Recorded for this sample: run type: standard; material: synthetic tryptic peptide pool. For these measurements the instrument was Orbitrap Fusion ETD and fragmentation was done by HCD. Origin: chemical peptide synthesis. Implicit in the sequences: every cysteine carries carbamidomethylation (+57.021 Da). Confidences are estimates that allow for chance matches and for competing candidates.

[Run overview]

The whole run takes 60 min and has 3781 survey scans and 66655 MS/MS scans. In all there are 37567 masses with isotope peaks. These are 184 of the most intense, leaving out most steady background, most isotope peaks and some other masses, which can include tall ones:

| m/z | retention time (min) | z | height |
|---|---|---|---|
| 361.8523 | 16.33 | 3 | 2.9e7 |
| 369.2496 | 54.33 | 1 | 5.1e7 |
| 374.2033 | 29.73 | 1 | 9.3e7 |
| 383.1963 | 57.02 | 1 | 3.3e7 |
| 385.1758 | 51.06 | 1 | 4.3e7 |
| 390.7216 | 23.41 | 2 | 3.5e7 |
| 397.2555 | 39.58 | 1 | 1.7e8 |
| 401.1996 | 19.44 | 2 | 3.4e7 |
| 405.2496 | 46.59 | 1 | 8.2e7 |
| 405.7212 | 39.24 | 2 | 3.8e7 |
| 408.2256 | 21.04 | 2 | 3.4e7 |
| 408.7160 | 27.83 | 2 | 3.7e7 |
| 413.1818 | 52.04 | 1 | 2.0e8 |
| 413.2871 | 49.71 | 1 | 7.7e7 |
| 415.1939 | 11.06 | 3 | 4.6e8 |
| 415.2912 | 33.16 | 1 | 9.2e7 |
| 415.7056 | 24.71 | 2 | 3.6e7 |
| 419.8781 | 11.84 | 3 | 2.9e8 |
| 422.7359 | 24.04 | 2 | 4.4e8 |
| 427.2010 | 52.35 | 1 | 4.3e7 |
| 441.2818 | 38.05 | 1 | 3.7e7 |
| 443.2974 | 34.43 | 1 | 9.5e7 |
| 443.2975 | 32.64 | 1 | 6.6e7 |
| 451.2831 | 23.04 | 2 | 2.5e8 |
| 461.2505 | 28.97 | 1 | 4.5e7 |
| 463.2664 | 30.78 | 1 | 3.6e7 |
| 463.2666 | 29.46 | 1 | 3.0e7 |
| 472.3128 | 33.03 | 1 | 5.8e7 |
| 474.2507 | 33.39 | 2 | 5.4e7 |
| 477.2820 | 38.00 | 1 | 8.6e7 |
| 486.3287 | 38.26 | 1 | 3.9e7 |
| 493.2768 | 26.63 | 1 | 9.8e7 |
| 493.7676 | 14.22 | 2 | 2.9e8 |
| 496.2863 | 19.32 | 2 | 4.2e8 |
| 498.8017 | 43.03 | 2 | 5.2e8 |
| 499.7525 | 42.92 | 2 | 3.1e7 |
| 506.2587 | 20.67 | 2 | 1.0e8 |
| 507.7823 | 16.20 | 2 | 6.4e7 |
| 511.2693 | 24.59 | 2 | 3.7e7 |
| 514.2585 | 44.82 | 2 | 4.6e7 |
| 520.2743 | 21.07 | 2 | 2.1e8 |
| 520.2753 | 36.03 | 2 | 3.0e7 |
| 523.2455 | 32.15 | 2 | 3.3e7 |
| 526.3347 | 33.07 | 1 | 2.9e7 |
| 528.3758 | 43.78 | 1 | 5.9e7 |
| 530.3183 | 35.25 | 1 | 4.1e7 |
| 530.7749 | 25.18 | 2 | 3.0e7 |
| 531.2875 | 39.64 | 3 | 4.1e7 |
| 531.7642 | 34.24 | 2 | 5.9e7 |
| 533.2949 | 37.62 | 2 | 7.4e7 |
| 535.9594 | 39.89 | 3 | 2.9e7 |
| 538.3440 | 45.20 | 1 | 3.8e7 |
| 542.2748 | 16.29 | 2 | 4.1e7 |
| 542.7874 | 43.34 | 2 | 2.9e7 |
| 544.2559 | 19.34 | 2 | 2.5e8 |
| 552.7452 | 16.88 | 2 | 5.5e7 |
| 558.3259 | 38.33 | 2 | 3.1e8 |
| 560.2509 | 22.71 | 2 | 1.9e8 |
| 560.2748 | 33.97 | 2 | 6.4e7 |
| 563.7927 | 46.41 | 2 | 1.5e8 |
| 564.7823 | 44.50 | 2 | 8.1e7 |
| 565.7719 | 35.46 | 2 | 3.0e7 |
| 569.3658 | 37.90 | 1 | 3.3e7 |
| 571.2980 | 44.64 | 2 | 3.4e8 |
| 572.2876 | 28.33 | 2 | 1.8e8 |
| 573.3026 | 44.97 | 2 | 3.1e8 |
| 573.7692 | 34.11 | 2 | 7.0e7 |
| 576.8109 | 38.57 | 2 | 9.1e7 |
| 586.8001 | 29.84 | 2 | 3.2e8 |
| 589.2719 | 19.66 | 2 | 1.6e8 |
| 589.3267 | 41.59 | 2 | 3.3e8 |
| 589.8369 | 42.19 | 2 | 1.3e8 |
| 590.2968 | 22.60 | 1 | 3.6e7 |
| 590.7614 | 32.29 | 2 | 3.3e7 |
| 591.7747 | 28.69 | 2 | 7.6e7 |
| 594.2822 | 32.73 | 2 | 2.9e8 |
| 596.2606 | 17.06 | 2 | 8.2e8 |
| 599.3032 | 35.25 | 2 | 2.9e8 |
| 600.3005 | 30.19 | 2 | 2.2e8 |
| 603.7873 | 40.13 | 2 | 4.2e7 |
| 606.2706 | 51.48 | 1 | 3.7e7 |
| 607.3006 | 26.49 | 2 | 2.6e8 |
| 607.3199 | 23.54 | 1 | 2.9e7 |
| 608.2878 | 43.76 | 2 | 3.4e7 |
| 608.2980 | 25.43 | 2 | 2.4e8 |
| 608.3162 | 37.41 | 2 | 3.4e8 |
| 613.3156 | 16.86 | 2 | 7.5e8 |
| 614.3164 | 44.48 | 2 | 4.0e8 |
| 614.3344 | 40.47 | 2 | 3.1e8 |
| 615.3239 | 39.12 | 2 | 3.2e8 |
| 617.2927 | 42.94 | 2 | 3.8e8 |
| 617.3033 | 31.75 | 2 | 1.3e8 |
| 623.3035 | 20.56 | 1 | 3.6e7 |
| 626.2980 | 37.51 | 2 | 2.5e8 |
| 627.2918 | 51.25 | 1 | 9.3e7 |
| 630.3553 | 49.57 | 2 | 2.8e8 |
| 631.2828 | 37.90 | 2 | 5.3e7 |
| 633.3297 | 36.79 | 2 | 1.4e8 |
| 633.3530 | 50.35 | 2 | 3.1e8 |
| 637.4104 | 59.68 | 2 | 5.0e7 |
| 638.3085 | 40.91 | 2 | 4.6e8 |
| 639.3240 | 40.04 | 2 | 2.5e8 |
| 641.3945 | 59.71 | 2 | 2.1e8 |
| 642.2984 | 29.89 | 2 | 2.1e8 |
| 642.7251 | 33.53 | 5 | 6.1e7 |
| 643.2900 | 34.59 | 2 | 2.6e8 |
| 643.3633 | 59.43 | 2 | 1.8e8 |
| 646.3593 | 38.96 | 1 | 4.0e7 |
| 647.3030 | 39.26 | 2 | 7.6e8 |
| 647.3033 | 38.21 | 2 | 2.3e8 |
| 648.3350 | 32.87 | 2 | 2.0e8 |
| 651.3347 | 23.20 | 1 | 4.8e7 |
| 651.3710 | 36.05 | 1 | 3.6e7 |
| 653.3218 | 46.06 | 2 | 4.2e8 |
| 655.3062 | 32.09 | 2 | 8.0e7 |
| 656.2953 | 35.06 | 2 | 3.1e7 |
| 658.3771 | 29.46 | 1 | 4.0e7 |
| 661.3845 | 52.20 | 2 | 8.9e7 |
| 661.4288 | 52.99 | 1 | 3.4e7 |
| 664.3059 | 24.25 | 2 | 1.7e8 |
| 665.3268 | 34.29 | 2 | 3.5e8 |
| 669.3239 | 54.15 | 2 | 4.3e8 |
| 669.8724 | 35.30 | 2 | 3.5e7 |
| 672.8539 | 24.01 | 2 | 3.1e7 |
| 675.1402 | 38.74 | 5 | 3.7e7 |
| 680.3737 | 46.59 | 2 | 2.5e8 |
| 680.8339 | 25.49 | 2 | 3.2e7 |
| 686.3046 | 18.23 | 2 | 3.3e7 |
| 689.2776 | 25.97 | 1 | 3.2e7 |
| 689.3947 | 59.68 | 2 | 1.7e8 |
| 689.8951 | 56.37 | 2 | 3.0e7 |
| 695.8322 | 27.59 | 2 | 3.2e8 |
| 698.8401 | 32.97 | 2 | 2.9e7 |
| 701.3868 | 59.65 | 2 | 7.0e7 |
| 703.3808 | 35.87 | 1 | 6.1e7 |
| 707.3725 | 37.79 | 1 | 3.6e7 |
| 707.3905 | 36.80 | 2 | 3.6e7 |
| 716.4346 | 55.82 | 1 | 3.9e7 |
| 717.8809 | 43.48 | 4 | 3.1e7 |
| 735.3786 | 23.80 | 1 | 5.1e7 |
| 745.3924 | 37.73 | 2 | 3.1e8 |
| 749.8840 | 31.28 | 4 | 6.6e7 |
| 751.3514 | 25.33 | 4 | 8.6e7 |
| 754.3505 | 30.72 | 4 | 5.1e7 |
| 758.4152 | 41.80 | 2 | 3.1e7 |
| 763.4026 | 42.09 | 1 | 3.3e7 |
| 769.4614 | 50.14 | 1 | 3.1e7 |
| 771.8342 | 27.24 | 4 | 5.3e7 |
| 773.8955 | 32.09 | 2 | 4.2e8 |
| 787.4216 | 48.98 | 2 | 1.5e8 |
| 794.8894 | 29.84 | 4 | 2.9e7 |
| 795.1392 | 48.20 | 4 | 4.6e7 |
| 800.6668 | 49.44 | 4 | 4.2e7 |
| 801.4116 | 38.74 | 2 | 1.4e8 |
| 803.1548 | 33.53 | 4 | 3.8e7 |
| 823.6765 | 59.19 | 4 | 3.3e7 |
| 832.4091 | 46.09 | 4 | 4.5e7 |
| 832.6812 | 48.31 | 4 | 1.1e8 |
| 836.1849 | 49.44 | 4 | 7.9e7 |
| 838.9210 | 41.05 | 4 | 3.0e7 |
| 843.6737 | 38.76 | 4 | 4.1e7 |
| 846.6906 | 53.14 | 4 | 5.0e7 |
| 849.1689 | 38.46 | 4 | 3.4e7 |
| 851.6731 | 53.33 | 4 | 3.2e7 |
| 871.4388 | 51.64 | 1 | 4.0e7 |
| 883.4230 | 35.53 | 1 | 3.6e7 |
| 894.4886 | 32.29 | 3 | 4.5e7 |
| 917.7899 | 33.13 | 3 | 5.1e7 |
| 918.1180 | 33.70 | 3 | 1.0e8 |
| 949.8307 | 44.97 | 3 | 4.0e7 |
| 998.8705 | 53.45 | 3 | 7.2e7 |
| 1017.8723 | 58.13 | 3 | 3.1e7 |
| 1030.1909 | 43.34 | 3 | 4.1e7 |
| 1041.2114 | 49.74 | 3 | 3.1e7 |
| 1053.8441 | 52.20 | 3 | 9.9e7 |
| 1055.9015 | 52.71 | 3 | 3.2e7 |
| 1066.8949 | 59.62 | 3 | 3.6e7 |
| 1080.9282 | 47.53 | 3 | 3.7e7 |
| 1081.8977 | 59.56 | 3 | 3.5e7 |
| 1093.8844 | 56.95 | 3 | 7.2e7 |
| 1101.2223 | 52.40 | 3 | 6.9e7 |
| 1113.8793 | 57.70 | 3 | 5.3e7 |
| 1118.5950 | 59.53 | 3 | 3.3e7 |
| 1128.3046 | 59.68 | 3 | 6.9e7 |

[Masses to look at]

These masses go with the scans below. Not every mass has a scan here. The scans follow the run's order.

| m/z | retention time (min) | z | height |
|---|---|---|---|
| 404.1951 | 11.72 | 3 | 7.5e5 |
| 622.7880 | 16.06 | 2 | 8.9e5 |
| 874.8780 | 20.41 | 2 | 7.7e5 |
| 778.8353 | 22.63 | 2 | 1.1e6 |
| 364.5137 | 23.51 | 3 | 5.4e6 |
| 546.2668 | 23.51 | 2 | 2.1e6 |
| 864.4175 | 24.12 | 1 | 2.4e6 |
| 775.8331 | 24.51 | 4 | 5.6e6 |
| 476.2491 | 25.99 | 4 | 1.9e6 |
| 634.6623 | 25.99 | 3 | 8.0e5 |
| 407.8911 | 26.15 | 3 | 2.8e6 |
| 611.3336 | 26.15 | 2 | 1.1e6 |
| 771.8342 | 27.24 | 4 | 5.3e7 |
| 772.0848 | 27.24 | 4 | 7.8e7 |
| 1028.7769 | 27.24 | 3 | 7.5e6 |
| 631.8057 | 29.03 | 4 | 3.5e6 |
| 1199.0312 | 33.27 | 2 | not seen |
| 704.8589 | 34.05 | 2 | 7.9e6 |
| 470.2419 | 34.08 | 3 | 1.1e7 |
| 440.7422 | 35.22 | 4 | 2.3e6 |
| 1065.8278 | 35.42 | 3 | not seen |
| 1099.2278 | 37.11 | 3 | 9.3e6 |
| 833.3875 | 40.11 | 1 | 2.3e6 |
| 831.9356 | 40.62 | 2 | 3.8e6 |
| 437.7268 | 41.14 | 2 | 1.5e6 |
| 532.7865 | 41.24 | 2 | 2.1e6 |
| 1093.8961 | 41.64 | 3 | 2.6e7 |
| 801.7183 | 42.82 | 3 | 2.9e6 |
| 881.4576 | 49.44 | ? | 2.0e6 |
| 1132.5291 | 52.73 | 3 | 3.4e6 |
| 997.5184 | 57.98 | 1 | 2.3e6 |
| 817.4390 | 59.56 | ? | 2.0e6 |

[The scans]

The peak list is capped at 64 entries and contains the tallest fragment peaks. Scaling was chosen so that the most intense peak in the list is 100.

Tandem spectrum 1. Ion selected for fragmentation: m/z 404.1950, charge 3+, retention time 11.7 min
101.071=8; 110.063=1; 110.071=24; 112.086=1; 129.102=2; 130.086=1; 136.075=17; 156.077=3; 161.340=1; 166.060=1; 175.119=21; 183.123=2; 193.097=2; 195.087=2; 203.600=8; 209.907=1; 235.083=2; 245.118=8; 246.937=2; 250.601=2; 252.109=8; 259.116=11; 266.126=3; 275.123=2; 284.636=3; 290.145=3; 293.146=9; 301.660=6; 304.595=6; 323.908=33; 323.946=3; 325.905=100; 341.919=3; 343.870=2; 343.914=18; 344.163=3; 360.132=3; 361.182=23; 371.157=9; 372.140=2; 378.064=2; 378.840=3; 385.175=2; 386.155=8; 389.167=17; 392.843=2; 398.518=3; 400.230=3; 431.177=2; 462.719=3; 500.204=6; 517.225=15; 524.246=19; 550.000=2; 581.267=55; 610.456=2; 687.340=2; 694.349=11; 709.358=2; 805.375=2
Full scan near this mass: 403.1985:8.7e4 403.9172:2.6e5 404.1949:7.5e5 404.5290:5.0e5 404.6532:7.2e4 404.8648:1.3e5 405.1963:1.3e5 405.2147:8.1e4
Peptide: NHHQLGYADR
Est. probability: 0.99
Peak annotations:
mz,ion
581.267,y5
110.071,immonium H
361.182,y3
175.119,y1
524.246,y4
389.167,b3
136.075,immonium Y
517.225,b4
694.349,y6
259.116,b4 2+
371.157,b3-H2O
252.109,b2
101.071,immonium Q
500.204,b4-NH3
266.126,HQ internal
290.145,y2
398.518,parent-NH3 3+
195.087,b3 2+
235.083,b2-NH3
275.123,HH internal
250.601,b4-NH3 2+
805.375,y7-NH3
372.140,b3-NH3
112.086,immonium R-NH3

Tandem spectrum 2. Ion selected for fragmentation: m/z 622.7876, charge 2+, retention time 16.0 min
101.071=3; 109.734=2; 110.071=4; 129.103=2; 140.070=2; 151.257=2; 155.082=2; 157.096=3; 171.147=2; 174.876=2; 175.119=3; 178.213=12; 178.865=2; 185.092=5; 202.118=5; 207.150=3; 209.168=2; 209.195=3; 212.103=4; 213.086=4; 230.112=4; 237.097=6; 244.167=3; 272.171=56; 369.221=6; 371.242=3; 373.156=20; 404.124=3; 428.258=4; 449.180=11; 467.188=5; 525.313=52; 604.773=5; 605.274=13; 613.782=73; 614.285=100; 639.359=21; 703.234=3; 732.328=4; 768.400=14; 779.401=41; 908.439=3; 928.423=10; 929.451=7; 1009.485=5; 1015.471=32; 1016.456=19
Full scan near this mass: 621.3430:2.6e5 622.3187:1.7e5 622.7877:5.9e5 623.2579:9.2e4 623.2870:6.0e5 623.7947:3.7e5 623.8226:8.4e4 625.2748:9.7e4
Peptide: QTSCENPGVPR
Est. probability: 0.99
Peak annotations:
mz,ion
614.285,parent-NH3 2+
613.782,parent-H2O 2+
272.171,y2
525.313,y5
1015.471,y9
639.359,y6
768.400,y7
928.423,y8
202.118,a2
230.112,b2
428.258,y4
212.103,b2-H2O
213.086,b2-NH3
703.234,b6-NH3
101.071,a1
404.124,CEN internal
371.242,y3
175.119,y1
157.096,GV internal
155.082,PG internal
129.103,GV-CO internal

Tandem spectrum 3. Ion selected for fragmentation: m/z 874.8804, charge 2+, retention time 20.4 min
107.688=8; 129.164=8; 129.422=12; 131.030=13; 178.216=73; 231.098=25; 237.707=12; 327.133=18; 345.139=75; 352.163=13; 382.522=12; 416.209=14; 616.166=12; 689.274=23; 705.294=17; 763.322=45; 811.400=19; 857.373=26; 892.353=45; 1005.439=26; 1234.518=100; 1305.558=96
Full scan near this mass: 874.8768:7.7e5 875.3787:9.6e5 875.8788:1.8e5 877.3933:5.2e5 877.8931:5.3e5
Peptide: TENVAGGDIEGENCGAR
Est. probability: 0.90
Peak annotations:
mz,ion
1234.518,y12
1305.558,y13
345.139,b3
892.353,y8
763.322,y7
1005.439,y9
857.373,b9
231.098,b2
689.274,y6-NH3
327.133,b3-H2O

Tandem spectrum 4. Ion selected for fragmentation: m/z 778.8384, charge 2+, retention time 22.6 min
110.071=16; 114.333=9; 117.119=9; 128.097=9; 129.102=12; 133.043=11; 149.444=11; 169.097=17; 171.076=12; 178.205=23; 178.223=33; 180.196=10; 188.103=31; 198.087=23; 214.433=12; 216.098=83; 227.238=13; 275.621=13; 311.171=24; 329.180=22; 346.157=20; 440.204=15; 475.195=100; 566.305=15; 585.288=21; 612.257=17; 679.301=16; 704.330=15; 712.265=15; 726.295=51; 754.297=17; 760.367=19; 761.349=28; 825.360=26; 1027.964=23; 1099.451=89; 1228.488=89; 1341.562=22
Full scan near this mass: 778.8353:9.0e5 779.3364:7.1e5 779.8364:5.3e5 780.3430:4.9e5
Peptide: NTLENCVNHPCQA
Est. probability: 0.90
Peak annotations:
mz,ion
475.195,y4
1228.488,y10
1099.451,y9
216.098,b2
726.295,y6
188.103,a2
825.360,y7
311.171,b3-H2O
198.087,b2-H2O
329.180,b3
1341.562,y11
612.257,y5
110.071,immonium H
133.043,immonium C(cam)

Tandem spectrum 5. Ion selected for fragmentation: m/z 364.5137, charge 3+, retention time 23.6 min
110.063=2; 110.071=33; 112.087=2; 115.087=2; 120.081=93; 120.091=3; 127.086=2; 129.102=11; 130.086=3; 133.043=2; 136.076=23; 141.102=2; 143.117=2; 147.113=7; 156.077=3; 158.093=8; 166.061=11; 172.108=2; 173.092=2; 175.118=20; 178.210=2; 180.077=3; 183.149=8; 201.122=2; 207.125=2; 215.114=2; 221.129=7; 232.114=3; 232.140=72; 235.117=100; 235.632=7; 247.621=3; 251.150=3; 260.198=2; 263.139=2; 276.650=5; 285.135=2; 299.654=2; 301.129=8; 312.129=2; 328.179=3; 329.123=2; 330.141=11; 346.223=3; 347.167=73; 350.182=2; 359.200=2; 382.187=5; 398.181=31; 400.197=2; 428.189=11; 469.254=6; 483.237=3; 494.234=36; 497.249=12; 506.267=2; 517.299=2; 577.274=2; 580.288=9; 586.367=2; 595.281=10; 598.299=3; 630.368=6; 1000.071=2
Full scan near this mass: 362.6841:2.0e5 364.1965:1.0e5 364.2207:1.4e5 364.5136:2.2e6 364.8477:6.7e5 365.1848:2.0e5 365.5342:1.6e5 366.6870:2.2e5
Peptide: PHYVTFDGR
Est. probability: 0.99
Peak annotations:
mz,ion
235.117,b2
120.081,immonium F
347.167,y3
232.140,y2
494.234,y4
110.071,immonium H
398.181,b3
136.076,immonium Y
175.118,y1
497.249,b4
330.141,y3-NH3
595.281,y5
580.288,b5-H2O
158.093,y1-NH3
301.129,HY internal
469.254,a4
598.299,b5
247.621,y4 2+
207.125,a2
112.087,immonium R-NH3
201.122,VT internal
215.114,y2-NH3
400.197,HYV internal
577.274,y5-H2O
299.654,b5 2+
263.139,YV internal

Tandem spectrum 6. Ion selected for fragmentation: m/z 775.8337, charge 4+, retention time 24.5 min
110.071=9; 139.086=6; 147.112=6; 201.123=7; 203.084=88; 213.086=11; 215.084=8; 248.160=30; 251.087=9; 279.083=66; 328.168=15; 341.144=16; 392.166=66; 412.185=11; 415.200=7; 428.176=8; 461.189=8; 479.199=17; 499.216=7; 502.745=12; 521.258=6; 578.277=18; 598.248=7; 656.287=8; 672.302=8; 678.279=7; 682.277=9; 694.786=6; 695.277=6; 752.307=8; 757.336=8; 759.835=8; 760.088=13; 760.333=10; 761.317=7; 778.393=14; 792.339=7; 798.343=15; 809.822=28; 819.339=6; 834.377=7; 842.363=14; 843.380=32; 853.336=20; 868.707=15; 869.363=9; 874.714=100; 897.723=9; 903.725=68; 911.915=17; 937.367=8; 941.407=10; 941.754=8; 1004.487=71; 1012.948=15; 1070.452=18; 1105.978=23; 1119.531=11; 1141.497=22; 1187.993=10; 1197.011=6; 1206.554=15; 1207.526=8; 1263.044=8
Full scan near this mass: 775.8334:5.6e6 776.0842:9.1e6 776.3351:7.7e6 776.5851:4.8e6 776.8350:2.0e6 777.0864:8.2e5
Peptide: M(ox)MLSPDQAADSDHPSSAHSDPESLGGTDTK
Est. probability: 0.60
Could also be: MM(ox)LSPDQAADSDHPSSAHSDPESLGGTDTK (0.35)
Peak annotations for the leading candidate:
mz,ion
874.714,y26 3+
1004.487,y10
903.725,y27 3+
279.083,b2
392.166,b3
843.380,y17 2+
248.160,y2
1105.978,y22 2+
1141.497,y23 2+
578.277,y6
1070.452,y21 2+
479.199,b4
911.915,y18 2+
341.144,PDQ internal
1012.948,y20 2+
328.168,b3-CH4SO
1206.554,y12
778.393,y8
842.363,y25 3+
760.088,parent-CH4SO 4+ M+1
502.745,y10 2+
412.185,PDQA internal
213.086,PD internal
1119.531,y11
760.333,parent-CH4SO 4+ M+2
941.407,y28 3+
110.071,immonium H
251.087,a2
672.302,y13 2+
759.835,parent-CH4SO 4+
1263.044,y25 2+
428.176,SPDQ internal
461.189,b4-H2O
215.084,b2-CH4SO
941.754,y28 3+ M+1
834.377,y17-H2O 2+
415.200,b4-CH4SO
761.317,y23 3+
598.248,PDQAAD internal
201.123,LS internal
819.339,b7
521.258,y5
147.112,y1

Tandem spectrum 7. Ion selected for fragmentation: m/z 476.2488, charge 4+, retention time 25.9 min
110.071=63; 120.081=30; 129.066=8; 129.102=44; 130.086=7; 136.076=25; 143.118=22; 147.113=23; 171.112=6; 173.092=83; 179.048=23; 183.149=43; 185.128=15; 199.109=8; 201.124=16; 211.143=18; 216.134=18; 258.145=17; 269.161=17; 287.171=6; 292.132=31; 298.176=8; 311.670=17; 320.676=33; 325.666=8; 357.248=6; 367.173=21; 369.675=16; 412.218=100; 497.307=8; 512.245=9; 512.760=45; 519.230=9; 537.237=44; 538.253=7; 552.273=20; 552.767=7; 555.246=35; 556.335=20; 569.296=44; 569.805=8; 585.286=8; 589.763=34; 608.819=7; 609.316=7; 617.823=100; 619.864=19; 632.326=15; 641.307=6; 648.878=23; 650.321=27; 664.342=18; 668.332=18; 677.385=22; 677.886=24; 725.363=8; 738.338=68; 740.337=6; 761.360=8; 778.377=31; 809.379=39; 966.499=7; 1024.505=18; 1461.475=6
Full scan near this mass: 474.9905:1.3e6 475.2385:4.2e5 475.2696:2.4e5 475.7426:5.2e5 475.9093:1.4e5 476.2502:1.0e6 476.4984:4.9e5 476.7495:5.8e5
Peptide: TQHTSLPLSKAPENEHL
Est. probability: 0.99
Peak annotations:
mz,ion
412.218,y11 3+
617.823,y11 2+
738.338,y6
110.071,immonium H
512.760,y9 2+
569.296,y10 2+
537.237,b5-H2O
183.149,LP-CO internal
809.379,y7
555.246,b5
650.321,b6-H2O
367.173,b3
211.143,LP internal
668.332,b6
216.134,SK internal
1024.505,y9
269.161,y2
201.124,SL internal
369.675,y6 2+
512.245,y4
325.666,b6-H2O 2+
298.176,SLP internal
569.805,y10 2+ M+1
497.307,PLSKA internal
609.316,y11-NH3 2+
608.819,y11-H2O 2+
287.171,SKA internal

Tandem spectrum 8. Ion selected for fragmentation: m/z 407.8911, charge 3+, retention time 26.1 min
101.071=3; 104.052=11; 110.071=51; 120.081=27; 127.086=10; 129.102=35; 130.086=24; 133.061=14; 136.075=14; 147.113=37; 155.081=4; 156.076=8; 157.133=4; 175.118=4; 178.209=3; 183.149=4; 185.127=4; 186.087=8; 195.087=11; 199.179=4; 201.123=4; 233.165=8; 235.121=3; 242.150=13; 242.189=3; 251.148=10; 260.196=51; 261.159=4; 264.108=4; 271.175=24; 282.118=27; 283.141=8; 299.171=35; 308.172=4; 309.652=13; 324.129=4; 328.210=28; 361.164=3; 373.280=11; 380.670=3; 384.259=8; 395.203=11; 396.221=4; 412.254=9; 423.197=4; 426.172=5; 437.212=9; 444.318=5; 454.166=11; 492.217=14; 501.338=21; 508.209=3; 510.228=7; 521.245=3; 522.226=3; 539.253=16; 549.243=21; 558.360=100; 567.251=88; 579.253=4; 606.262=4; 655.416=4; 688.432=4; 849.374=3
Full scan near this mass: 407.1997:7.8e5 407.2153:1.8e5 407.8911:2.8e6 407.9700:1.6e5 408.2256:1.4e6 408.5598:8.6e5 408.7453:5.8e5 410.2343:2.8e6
Peptide: SGHLDGPGGAILK
Est. probability: 0.99
Peak annotations:
mz,ion
558.360,y6
567.251,b6
110.071,immonium H
260.196,y2
147.113,y1
299.171,GGAI internal
129.102,y1-H2O
328.210,y7 2+
282.118,b3
130.086,y1-NH3
501.338,y5
549.243,b6-H2O
539.253,a6
492.217,b5-H2O
242.150,GAI internal
373.280,y3
195.087,GH internal
395.203,b4
127.086,GP-CO internal
251.148,HL internal
186.087,GGA internal
283.141,PGGA internal
510.228,b5
444.318,y4
655.416,y7
155.081,GP internal
396.221,PGGAI internal
157.133,AI-CO internal
185.127,AI internal
264.108,b3-H2O
423.197,GHLD internal
308.172,GHL internal
242.189,y2-H2O
361.164,b8 2+
380.670,b9-H2O 2+

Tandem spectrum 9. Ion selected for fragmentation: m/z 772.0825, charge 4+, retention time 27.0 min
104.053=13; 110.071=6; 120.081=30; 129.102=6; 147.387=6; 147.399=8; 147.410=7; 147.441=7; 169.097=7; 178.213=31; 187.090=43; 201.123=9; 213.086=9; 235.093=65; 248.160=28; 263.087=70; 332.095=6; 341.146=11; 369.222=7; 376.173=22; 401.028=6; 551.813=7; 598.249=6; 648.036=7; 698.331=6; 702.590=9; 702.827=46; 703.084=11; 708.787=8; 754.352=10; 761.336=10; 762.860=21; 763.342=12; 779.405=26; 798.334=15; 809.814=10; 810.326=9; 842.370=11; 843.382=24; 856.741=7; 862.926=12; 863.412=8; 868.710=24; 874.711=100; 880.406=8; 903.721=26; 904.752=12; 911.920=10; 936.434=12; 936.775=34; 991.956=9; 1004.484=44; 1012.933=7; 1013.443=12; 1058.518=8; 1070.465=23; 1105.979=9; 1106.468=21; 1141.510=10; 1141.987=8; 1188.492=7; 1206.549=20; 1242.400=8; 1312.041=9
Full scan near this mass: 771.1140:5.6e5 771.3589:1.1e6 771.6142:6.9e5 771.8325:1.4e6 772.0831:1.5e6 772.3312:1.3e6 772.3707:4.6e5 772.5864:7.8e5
Peptide: MMLSPDQAADSDHPSSAHSDPESLGGTDTK isolated at M+1
Est. probability: 0.65
Could also be: MMLSPDQ(deam)AADSDHPSSAHSDPESLGGTDTK (0.20)
Peak annotations for the leading candidate:
mz,ion
874.711,y26 3+
263.087,b2
235.093,a2
1004.484,y10
248.160,y2
903.721,y27 3+
843.382,y17 2+
1070.465,y21 2+
376.173,b3
1106.468,y22 2+ M+1
1206.549,y12
104.053,immonium M
1013.443,y20 2+ M+1
341.146,PDQ internal
842.370,y25 3+
761.336,y23 3+
1141.510,y23 2+
911.920,y18 2+
1105.979,y22 2+
213.086,PD internal
201.123,LS internal
1012.933,y20 2+
129.102,y1-H2O
598.249,PDQAAD internal
110.071,immonium H

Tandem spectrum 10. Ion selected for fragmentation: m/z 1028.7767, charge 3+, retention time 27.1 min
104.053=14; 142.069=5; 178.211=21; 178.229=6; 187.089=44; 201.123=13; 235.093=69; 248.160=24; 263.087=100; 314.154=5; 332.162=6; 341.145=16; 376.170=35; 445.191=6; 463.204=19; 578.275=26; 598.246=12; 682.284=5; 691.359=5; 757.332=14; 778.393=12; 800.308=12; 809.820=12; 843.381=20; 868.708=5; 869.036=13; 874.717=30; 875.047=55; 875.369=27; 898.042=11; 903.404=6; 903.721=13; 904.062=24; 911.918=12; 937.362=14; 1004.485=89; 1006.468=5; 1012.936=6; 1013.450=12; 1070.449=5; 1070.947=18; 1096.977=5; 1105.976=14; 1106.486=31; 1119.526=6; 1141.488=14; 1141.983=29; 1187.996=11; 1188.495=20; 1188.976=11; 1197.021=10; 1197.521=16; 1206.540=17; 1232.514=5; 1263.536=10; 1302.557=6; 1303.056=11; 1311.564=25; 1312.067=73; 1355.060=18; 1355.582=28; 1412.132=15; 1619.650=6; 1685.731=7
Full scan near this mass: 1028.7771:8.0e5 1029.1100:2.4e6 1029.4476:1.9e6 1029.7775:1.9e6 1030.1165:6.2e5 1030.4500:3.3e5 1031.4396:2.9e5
Peptide: MMLSPDQAADSDHPSSAHSDPESLGGTDTK
Est. probability: 0.99
Peak annotations:
mz,ion
263.087,b2
1004.485,y10
1312.067,y26 2+ M+1
235.093,a2
376.170,b3
1106.486,y22 2+ M+1
1141.983,y23 2+ M+1
1355.582,y27 2+ M+1
578.275,y6
1311.564,y26 2+
904.062,y27 3+ M+1
248.160,y2
843.381,y17 2+
463.204,b4
1355.060,y27 2+
1206.540,y12
341.145,PDQ internal
1197.521,y24-NH3 2+ M+1
104.053,immonium M
1141.488,y23 2+
1105.976,y22 2+
201.123,LS internal
903.721,y27 3+
1013.450,y20 2+ M+1
598.246,PDQAAD internal
911.918,y18 2+
778.393,y8
1303.056,y26-NH3 2+
1188.976,b23-NH3 2+
1197.021,y24-NH3 2+
1685.731,y17
1119.526,y11
332.162,MLS internal
445.191,b4-H2O
1012.936,y20 2+
903.404,y18-NH3 2+
1070.449,y21 2+
314.154,MLS-H2O internal
691.359,y7
1096.977,y22-H2O 2+

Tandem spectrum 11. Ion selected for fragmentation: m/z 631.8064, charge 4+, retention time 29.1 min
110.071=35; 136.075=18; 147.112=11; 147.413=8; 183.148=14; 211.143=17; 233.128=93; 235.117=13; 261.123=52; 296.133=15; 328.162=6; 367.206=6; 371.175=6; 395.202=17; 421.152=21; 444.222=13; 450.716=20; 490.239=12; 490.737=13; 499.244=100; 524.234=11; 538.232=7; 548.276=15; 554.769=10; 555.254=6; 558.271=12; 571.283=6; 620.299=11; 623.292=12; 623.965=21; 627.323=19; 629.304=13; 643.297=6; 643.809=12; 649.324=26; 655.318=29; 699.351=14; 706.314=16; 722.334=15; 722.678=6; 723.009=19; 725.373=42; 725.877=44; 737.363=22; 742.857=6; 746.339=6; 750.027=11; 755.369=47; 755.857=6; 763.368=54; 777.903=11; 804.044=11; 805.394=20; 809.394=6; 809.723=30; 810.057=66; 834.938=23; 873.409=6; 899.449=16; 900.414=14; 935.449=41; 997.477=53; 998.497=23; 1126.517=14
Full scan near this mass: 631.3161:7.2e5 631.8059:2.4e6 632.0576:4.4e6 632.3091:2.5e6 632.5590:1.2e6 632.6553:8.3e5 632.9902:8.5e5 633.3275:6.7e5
Peptide: PYVSAHPYCPLIEPHNTSTAGGR
Est. probability: 0.99
Peak annotations:
mz,ion
499.244,y10 2+
233.128,a2
810.057,y22 3+ M+1
763.368,y8
997.477,y10
261.123,b2
755.369,y21 3+
725.877,y14 2+ M+1
725.373,y14 2+
935.449,y17 2+
110.071,immonium H
809.723,y22 3+
655.318,b6
649.324,y7
623.965,y17 3+
421.152,PYC internal
805.394,y15 2+
450.716,y9 2+
627.323,a6
136.075,immonium Y
211.143,PL internal
395.202,VSAH internal
548.276,y6
296.133,SAH internal
722.334,b19 3+
900.414,y9
1126.517,y11
183.148,PL-CO internal
235.117,HP internal
490.737,y10-NH3 2+
444.222,y5-NH3
490.239,y10-H2O 2+
620.299,y12 2+
554.769,y11-H2O 2+
538.232,b9 2+
643.297,b11 2+
746.339,y8-NH3
371.175,CPL internal
722.678,b19 3+ M+1
328.162,b6 2+
555.254,y11-NH3 2+

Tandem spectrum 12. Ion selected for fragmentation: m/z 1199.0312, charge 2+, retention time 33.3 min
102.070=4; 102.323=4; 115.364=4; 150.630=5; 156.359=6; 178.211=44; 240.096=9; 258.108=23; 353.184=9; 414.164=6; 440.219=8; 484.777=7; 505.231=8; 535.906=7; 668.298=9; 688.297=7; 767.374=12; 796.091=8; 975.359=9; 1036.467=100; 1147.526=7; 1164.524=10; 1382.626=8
Peptide: EQISSEPEDFAQPGDVYSQRD
Est. probability: 0.90
Peak annotations:
mz,ion
1036.467,y9
258.108,b2
1164.524,y10
668.298,y5
353.184,b3-H2O
240.096,b2-H2O
1382.626,y12
505.231,y4
688.297,PEDFAQ internal

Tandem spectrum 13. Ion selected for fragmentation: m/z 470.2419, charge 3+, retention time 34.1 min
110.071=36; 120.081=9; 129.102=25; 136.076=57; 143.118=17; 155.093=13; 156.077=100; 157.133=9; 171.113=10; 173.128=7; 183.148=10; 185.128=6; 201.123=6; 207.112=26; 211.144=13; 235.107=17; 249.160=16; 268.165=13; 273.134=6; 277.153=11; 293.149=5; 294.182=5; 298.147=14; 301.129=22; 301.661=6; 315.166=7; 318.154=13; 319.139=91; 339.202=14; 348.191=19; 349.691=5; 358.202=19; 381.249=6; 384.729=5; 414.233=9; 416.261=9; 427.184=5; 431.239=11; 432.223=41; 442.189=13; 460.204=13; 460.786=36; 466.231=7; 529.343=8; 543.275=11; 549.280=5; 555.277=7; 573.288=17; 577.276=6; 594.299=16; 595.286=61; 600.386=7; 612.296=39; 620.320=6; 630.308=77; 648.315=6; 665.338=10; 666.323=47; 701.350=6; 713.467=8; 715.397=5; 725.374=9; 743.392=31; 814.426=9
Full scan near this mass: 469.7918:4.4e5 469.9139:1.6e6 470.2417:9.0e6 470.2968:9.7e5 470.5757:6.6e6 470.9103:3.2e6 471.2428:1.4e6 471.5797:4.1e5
Peptide: GLKDESLAYIYH
Est. probability: 0.99
Peak annotations:
mz,ion
156.077,y1
319.139,y2
630.308,b6
595.286,y4
136.076,immonium Y
666.323,y5
432.223,y3
612.296,b6-H2O
110.071,immonium H
743.392,b7
207.112,AY-CO internal
301.129,y2-H2O
348.191,LAY internal
235.107,AY internal
143.118,a2
249.160,YI-CO internal
298.147,y4 2+
460.204,KDES internal
543.275,b5
277.153,YI internal
171.113,b2
814.426,b8
157.133,LA-CO internal
414.233,b4
725.374,b7-H2O
173.128,SL-CO internal
577.276,y4-H2O
185.128,LA internal
201.123,SL internal
715.397,a7

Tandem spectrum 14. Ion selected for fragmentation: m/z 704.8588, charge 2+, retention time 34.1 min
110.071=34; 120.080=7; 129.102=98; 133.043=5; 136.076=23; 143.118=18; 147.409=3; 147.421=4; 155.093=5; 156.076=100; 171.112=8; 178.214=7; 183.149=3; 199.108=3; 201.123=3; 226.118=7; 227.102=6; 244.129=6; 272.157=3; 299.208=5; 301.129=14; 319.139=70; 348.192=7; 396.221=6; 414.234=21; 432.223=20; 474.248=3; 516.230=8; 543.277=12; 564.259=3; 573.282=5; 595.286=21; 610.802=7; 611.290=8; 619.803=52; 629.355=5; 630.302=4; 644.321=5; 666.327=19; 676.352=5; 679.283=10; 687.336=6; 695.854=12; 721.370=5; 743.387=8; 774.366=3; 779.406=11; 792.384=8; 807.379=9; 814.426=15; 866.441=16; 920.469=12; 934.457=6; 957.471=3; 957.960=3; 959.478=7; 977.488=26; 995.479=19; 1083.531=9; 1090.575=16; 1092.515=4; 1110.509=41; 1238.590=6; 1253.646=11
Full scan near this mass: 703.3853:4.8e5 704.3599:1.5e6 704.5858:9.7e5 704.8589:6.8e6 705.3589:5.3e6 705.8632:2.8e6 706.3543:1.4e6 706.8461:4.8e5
Same neutral mass as scan 13, in a different charge state and at about the same time. The peaks in common include that scan's b6, b7, b8, y1, y2, y3, y4 and y5.
Peptide: GLKDESLAYIYH
Est. probability: 0.99
Peak annotations:
mz,ion
156.076,y1
319.139,y2
619.803,y10 2+
1110.509,y9
110.071,immonium H
977.488,b9
136.076,immonium Y
414.234,b4
595.286,y4
432.223,y3
666.327,y5
995.479,y8
143.118,a2
1090.575,b10
866.441,y7
814.426,b8
301.129,y2-H2O
543.277,b5
695.854,parent-H2O 2+
1253.646,b11
779.406,y6
611.290,y10-NH3 2+
743.387,b7
171.112,b2
610.802,y10-H2O 2+
959.478,b9-H2O
348.192,LAY internal
1238.590,y10
244.129,KD internal
396.221,b4-H2O
676.352,y11 2+
299.208,b3
630.302,b6
272.157,SLA internal
201.123,SL internal

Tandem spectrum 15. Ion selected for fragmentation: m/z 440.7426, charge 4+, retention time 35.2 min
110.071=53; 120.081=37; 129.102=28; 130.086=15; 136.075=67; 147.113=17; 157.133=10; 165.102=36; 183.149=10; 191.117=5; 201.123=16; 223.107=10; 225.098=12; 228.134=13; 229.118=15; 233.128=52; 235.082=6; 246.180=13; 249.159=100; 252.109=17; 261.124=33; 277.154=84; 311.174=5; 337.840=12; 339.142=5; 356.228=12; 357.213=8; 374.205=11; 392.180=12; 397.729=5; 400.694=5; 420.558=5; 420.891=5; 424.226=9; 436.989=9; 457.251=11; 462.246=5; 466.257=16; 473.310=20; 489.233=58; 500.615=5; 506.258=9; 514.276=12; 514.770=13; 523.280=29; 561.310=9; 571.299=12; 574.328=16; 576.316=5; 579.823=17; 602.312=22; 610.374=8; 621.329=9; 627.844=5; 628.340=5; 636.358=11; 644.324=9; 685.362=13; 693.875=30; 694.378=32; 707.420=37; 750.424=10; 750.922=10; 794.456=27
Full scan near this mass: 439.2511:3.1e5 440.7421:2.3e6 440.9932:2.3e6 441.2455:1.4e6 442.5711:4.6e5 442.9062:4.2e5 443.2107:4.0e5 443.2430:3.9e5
Peptide: PYLDLLNHSPHVQVK
Est. probability: 0.99
Peak annotations:
mz,ion
249.159,YL-CO internal
277.154,YL internal
136.075,immonium Y
489.233,b4
110.071,immonium H
233.128,a2
707.420,y6
261.124,b2
694.378,b12 2+ M+1
693.875,b12 2+
523.280,y9 2+
129.102,y1-H2O
794.456,y7
602.312,b5
473.310,y4
147.113,y1
252.109,NH internal
579.823,y10 2+
201.123,LD-CO internal
466.257,y8 2+
574.328,a5
130.086,y1-NH3
229.118,LD internal
246.180,y2
685.362,b12-NH3 2+
228.134,LN internal
514.770,y9-NH3 2+
392.180,YLD internal
225.098,HS internal
514.276,y9-H2O 2+
356.228,y3-H2O
571.299,y10-NH3 2+
457.251,y8-H2O 2+
636.358,y11 2+
374.205,b3
750.922,y13 2+ M+1
750.424,y13 2+
644.324,b11 2+
561.310,PHVQV internal
357.213,y3-NH3
610.374,y5
500.615,y13 3+
628.340,y11-NH3 2+ M+1
311.174,y8 3+
397.729,y7 2+
339.142,NHS internal
627.844,y11-NH3 2+
462.246,PHVQ internal

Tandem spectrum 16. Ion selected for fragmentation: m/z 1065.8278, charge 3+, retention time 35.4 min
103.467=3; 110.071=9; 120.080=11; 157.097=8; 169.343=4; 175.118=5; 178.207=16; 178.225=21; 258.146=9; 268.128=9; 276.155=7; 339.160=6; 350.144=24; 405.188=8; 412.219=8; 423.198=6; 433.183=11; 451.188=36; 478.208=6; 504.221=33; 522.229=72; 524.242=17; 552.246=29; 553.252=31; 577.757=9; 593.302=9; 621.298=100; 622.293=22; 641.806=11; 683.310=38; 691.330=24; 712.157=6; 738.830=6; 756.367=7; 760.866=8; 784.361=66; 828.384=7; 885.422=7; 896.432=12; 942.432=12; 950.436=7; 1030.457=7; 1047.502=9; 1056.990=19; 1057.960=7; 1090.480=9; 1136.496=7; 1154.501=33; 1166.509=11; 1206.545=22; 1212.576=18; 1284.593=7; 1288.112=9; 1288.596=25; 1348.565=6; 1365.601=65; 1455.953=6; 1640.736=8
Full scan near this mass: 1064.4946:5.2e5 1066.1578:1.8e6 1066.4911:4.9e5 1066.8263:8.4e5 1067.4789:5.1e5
Peptide: (pyro)-QTHTAVYPSLNSSSVFQPNPDNHSVNDEK
Est. probability: 0.99
Peak annotations:
mz,ion
621.298,b6
522.229,b5
784.361,b7
1365.601,y12
683.310,y12 2+
451.188,b4
504.221,b5-H2O
1154.501,y10
1288.596,y23 2+ M+1
350.144,b3
691.330,y6
1206.545,y22 2+
622.293,b6 M+1
942.432,y8
641.806,b12 2+
433.183,b4-H2O
120.080,immonium F
577.757,y10 2+
110.071,immonium H
1288.112,y23 2+
258.146,y2-H2O
593.302,a6
1640.736,y14
412.219,PSLN internal
756.367,a7
1057.960,y19 2+
1136.496,y10-H2O
828.384,y7
276.155,y2
950.436,b9-H2O
1348.565,y12-NH3
738.830,y13-NH3 2+
423.198,a4

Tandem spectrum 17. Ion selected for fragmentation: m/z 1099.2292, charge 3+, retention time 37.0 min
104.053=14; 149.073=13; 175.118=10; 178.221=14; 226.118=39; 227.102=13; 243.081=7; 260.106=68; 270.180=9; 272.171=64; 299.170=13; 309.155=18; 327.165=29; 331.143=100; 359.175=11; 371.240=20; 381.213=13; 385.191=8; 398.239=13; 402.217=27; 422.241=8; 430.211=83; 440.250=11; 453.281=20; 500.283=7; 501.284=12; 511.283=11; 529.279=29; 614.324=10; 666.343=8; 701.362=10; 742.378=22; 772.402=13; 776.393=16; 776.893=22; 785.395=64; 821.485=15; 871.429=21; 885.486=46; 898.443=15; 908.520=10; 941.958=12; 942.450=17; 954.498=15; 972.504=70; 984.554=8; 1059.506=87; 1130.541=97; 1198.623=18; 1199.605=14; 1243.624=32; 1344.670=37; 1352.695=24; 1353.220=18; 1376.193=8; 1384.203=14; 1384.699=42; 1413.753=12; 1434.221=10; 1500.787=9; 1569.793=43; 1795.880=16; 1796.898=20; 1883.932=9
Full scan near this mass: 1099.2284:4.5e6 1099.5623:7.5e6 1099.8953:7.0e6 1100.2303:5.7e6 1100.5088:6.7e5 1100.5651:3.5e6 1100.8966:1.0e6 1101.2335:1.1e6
Peptide: MQAVVPLNKM(ox)TAISPEPQTLASTEQNEVPR
Est. probability: 0.99
Peak annotations:
mz,ion
331.143,b3
1130.541,y10
1059.506,y9
430.211,b4
260.106,b2
785.395,y14 2+
272.171,y2
1569.793,y14
1384.699,y25 2+ M+1
226.118,PQ internal
1344.670,y12
1243.624,y11
327.165,PQT internal
529.279,b5
402.217,a4
742.378,y6
776.893,y14-H2O 2+ M+1
871.429,y7
453.281,PLNK internal
371.240,y3
1796.898,y16 M+1
309.155,PQT-H2O internal
942.450,y17 2+ M+1
776.393,y14-H2O 2+
1795.880,y16
898.443,y16 2+
104.053,immonium M
1384.203,y25 2+
227.102,PE internal
398.239,QAVV internal
299.170,QAV internal
1413.753,b13
501.284,a5
941.958,y17 2+
440.250,PQTL internal
511.283,PQTLA internal
614.324,y5
701.362,PLNKM(ox)T internal
175.118,y1
270.180,AVV internal
1500.787,b14
666.343,PEPQTL internal
243.081,b2-NH3
500.283,y4

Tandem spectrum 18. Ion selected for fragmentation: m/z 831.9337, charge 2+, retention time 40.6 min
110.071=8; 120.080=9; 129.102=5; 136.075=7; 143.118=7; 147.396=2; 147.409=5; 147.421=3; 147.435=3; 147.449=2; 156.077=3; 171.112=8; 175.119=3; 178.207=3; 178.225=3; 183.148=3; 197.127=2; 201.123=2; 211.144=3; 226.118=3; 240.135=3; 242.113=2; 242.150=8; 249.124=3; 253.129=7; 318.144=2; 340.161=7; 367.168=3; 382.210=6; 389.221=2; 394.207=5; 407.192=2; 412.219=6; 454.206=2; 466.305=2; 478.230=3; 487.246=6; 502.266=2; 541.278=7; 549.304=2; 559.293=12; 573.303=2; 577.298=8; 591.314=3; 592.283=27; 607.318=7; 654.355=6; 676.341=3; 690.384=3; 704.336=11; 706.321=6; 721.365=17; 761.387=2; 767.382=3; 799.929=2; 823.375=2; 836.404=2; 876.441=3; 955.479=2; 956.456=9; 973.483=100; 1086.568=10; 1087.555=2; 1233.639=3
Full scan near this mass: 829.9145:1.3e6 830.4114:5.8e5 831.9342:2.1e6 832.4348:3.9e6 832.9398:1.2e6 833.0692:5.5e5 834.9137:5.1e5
Peptide: AVASTFIPGLNPQNPH
Est. probability: 0.99
Peak annotations:
mz,ion
973.483,y9
592.283,y5
559.293,b6-H2O
1086.568,y10
956.456,y9-NH3
120.080,immonium F
171.112,b2
577.298,b6
110.071,immonium H
242.150,b3
607.318,PGLNPQ internal
340.161,NPQ internal
143.118,a2
253.129,y2
412.219,b5-H2O
487.246,y9 2+
382.210,PGLN internal
706.321,y6
690.384,b7
249.124,TF internal
211.144,IP internal
226.118,PQ internal
1233.639,y11
156.077,y1
183.148,IP-CO internal
367.168,y3
876.441,y8
454.206,NPQN internal
549.304,a6
1087.555,y10 M+1
407.192,ASTF internal

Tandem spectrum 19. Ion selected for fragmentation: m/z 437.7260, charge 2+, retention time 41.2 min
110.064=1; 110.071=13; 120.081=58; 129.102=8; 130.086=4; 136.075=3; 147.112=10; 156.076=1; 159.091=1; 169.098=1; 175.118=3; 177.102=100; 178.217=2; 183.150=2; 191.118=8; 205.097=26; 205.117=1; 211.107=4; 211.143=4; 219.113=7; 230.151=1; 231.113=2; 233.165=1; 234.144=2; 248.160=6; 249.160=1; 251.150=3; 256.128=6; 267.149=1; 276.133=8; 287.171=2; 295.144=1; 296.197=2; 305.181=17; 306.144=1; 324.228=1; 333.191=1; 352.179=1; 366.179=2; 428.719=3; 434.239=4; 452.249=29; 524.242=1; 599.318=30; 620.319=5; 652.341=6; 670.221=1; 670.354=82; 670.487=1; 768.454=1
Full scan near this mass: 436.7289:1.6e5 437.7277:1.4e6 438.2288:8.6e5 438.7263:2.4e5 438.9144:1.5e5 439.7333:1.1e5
Peptide: GFAFFGTK
Est. probability: 0.99
Peak annotations:
mz,ion
177.102,a2
670.354,y6
120.081,immonium F
599.318,y5
452.249,y4
205.097,b2
305.181,y3
147.112,y1
129.102,y1-H2O
276.133,b3
191.118,FA-CO internal
219.113,FA internal
248.160,y2
652.341,y6-H2O
130.086,y1-NH3
434.239,y4-H2O
428.719,parent-H2O 2+
366.179,FAF internal
287.171,y3-H2O
230.151,y2-H2O
249.160,y2 M+1
267.149,FF-CO internal
306.144,FGT internal
295.144,FF internal

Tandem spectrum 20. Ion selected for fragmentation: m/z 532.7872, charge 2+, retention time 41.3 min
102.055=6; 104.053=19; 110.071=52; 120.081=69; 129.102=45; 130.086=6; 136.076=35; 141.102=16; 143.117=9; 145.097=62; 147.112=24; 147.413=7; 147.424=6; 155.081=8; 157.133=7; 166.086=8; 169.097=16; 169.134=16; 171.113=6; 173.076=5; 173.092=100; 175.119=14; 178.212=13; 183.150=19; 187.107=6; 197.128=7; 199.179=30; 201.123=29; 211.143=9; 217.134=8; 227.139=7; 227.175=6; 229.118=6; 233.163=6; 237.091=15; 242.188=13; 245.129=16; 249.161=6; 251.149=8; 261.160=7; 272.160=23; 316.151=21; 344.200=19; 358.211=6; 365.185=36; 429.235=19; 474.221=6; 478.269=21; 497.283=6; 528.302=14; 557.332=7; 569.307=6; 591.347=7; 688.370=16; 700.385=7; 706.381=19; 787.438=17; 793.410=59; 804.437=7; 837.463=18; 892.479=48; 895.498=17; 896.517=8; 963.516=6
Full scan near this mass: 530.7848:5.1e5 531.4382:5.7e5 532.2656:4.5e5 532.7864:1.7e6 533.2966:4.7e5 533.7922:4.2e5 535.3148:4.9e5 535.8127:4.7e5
Peptide: TAVSDILKMS
Est. probability: 0.99
Peak annotations:
mz,ion
173.092,b2
145.097,a2
793.410,y7
892.479,y8
365.185,y3
272.160,b3
316.151,SDI internal
478.269,y4
429.235,SDIL internal
706.381,y6
104.053,immonium M
688.370,y6-H2O
237.091,y2
155.081,b2-H2O
700.385,b7
591.347,y5
963.516,y9
474.221,b5

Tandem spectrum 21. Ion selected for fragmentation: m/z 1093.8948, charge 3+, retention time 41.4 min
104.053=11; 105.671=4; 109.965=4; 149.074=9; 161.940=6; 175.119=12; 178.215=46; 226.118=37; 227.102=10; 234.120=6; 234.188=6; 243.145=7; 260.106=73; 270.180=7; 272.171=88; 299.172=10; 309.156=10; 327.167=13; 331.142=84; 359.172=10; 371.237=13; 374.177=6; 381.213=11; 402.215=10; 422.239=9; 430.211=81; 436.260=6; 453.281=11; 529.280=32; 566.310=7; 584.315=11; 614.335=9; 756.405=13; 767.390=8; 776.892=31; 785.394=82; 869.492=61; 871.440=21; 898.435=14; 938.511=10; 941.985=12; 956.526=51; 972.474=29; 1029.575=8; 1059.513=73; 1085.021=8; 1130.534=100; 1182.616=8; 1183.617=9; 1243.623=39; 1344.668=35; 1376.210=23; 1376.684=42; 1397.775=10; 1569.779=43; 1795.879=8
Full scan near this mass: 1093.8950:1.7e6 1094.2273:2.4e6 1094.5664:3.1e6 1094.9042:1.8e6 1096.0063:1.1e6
Relative to scan 17, this peptide measures about 16.00 Da lighter. The peaks in common include scan 17's y9, y10, y11, y12, y14, y14 2+, y16 and y16 2+. Moved by the same mass, divided by the ion's charge: that scan's b13 to 1397.775, y25 2+ to 1376.210.
Peptide: MQAVVPLNKMTAISPEPQTLASTEQNEVPR
Est. probability: 0.99
Peak annotations:
mz,ion
1130.534,y10
272.171,y2
331.142,b3
785.394,y14 2+
430.211,b4
260.106,b2
1059.513,y9
1569.779,y14
1243.623,y11
226.118,PQ internal
1344.668,y12
529.280,b5
776.892,y14-NH3 2+
972.474,y8
1376.210,y25 2+
871.440,y7
898.435,y16 2+
327.167,PQT internal
371.237,y3
175.119,y1
453.281,PLNK internal
584.315,PLNKM internal
104.053,immonium M
309.156,PQT-H2O internal
299.172,QAV internal
1397.775,b13
227.102,PE internal
402.215,a4
614.335,y5
1795.879,y16
243.145,NK internal
270.180,AVV internal

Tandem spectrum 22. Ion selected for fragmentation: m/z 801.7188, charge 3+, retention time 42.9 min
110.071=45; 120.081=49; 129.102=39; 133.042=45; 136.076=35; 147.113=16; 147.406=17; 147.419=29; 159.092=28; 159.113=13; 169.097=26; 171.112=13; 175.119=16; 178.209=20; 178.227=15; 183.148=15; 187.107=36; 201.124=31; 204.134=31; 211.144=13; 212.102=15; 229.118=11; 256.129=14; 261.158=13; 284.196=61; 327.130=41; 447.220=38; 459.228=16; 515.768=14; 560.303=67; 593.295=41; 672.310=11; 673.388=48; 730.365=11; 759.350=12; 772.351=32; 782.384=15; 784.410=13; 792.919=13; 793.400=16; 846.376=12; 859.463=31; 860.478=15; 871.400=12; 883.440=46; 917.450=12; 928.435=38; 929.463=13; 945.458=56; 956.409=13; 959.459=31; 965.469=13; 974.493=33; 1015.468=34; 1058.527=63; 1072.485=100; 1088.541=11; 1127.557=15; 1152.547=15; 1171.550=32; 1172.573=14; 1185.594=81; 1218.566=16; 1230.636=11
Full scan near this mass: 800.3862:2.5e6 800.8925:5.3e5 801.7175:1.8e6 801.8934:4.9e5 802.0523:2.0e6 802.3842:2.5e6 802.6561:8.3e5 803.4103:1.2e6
Peptide: VSSLSGHNYLCPNDWLLNEGK
Est. probability: 0.99
Peak annotations:
mz,ion
1185.594,y10
560.303,y5
1058.527,b10
945.458,b9
673.388,y6
133.042,immonium C(cam)
110.071,immonium H
327.130,PND internal
593.295,y10 2+
129.102,y1-H2O
928.435,b9-NH3
447.220,y4
187.107,b2
136.076,immonium Y
974.493,y8
204.134,y2
859.463,y7
201.124,SL internal
159.092,immonium W
169.097,b2-H2O
147.113,y1
1218.566,b11
860.478,y7 M+1
1152.547,y20 2+
212.102,PN internal
782.384,b8
256.129,b3-H2O
159.113,a2
965.469,y16 2+
917.450,a9
1088.541,y9

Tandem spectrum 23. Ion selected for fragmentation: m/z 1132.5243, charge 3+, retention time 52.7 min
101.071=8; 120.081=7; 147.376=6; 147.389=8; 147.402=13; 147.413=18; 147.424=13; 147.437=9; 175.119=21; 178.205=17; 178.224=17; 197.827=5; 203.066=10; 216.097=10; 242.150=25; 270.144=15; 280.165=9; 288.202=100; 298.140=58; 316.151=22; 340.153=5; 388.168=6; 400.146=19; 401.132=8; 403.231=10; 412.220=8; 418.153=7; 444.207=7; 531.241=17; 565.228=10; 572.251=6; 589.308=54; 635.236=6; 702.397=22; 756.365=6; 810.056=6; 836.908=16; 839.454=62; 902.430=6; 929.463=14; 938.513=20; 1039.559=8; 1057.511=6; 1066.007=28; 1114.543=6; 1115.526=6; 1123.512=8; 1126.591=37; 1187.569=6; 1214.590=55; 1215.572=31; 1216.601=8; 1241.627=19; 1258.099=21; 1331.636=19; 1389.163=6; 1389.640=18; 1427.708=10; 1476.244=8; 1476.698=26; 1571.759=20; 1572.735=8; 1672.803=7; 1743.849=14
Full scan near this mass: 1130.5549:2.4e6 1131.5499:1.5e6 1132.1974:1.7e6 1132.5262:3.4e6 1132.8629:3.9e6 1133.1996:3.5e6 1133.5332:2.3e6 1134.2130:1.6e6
Peptide: DSIQSSDFSPTVNCLATGSWDSTVHIWDLR isolated at M+1
Est. probability: 0.85
Peak annotations:
mz,ion
288.202,y2
839.454,y6
298.140,b3-H2O
1214.590,y21 2+
589.308,y4
1126.591,y9
1066.007,y18 2+
242.150,IQ internal
316.151,b3
702.397,y5
1258.099,y22 2+
175.119,y1
938.513,y7
1571.759,y13
1331.636,y23 2+
1241.627,y10
531.241,b5
836.908,y14 2+
1743.849,y15
203.066,b2
1427.708,y11
403.231,y3
216.097,QS internal
1039.559,y8
412.220,PTVN internal
101.071,immonium Q
1672.803,y14
444.207,b4
120.081,immonium F
418.153,QSSD internal
1389.163,y24 2+
388.168,NCL internal
1115.526,y19 2+
572.251,PTVNC internal

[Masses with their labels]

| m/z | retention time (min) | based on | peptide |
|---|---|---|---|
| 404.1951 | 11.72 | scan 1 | NHHQLGYADR |
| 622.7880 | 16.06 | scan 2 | QTSCENPGVPR |
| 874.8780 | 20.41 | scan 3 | TENVAGGDIEGENCGAR |
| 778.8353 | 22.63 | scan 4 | NTLENCVNHPCQA |
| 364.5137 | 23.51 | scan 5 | PHYVTFDGR |
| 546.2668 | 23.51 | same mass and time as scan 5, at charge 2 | PHYVTFDGR |
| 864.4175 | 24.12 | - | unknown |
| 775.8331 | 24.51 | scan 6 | M(ox)MLSPDQAADSDHPSSAHSDPESLGGTDTK (site uncertain) |
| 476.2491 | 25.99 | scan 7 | TQHTSLPLSKAPENEHL |
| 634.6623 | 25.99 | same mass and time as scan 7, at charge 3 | TQHTSLPLSKAPENEHL |
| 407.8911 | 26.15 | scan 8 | SGHLDGPGGAILK |
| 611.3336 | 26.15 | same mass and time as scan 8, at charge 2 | SGHLDGPGGAILK |
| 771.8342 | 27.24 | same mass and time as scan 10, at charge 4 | MMLSPDQAADSDHPSSAHSDPESLGGTDTK |
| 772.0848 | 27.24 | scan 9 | MMLSPDQAADSDHPSSAHSDPESLGGTDTK isolated at M+1 (uncertain) |
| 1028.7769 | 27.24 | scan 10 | MMLSPDQAADSDHPSSAHSDPESLGGTDTK |
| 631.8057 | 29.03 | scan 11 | PYVSAHPYCPLIEPHNTSTAGGR |
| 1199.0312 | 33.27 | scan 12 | EQISSEPEDFAQPGDVYSQRD |
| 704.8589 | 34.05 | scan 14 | GLKDESLAYIYH |
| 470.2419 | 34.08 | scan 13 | GLKDESLAYIYH |
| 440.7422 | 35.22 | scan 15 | PYLDLLNHSPHVQVK |
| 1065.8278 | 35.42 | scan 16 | (pyro)-QTHTAVYPSLNSSSVFQPNPDNHSVNDEK |
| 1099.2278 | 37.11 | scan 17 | MQAVVPLNKM(ox)TAISPEPQTLASTEQNEVPR |
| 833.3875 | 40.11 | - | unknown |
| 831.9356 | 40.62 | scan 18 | AVASTFIPGLNPQNPH |
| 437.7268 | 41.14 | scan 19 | GFAFFGTK |
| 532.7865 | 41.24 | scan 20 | TAVSDILKMS |
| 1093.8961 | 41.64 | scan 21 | MQAVVPLNKMTAISPEPQTLASTEQNEVPR |
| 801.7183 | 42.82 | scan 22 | VSSLSGHNYLCPNDWLLNEGK |
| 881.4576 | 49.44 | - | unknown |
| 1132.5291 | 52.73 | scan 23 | DSIQSSDFSPTVNCLATGSWDSTVHIWDLR isolated at M+1 |
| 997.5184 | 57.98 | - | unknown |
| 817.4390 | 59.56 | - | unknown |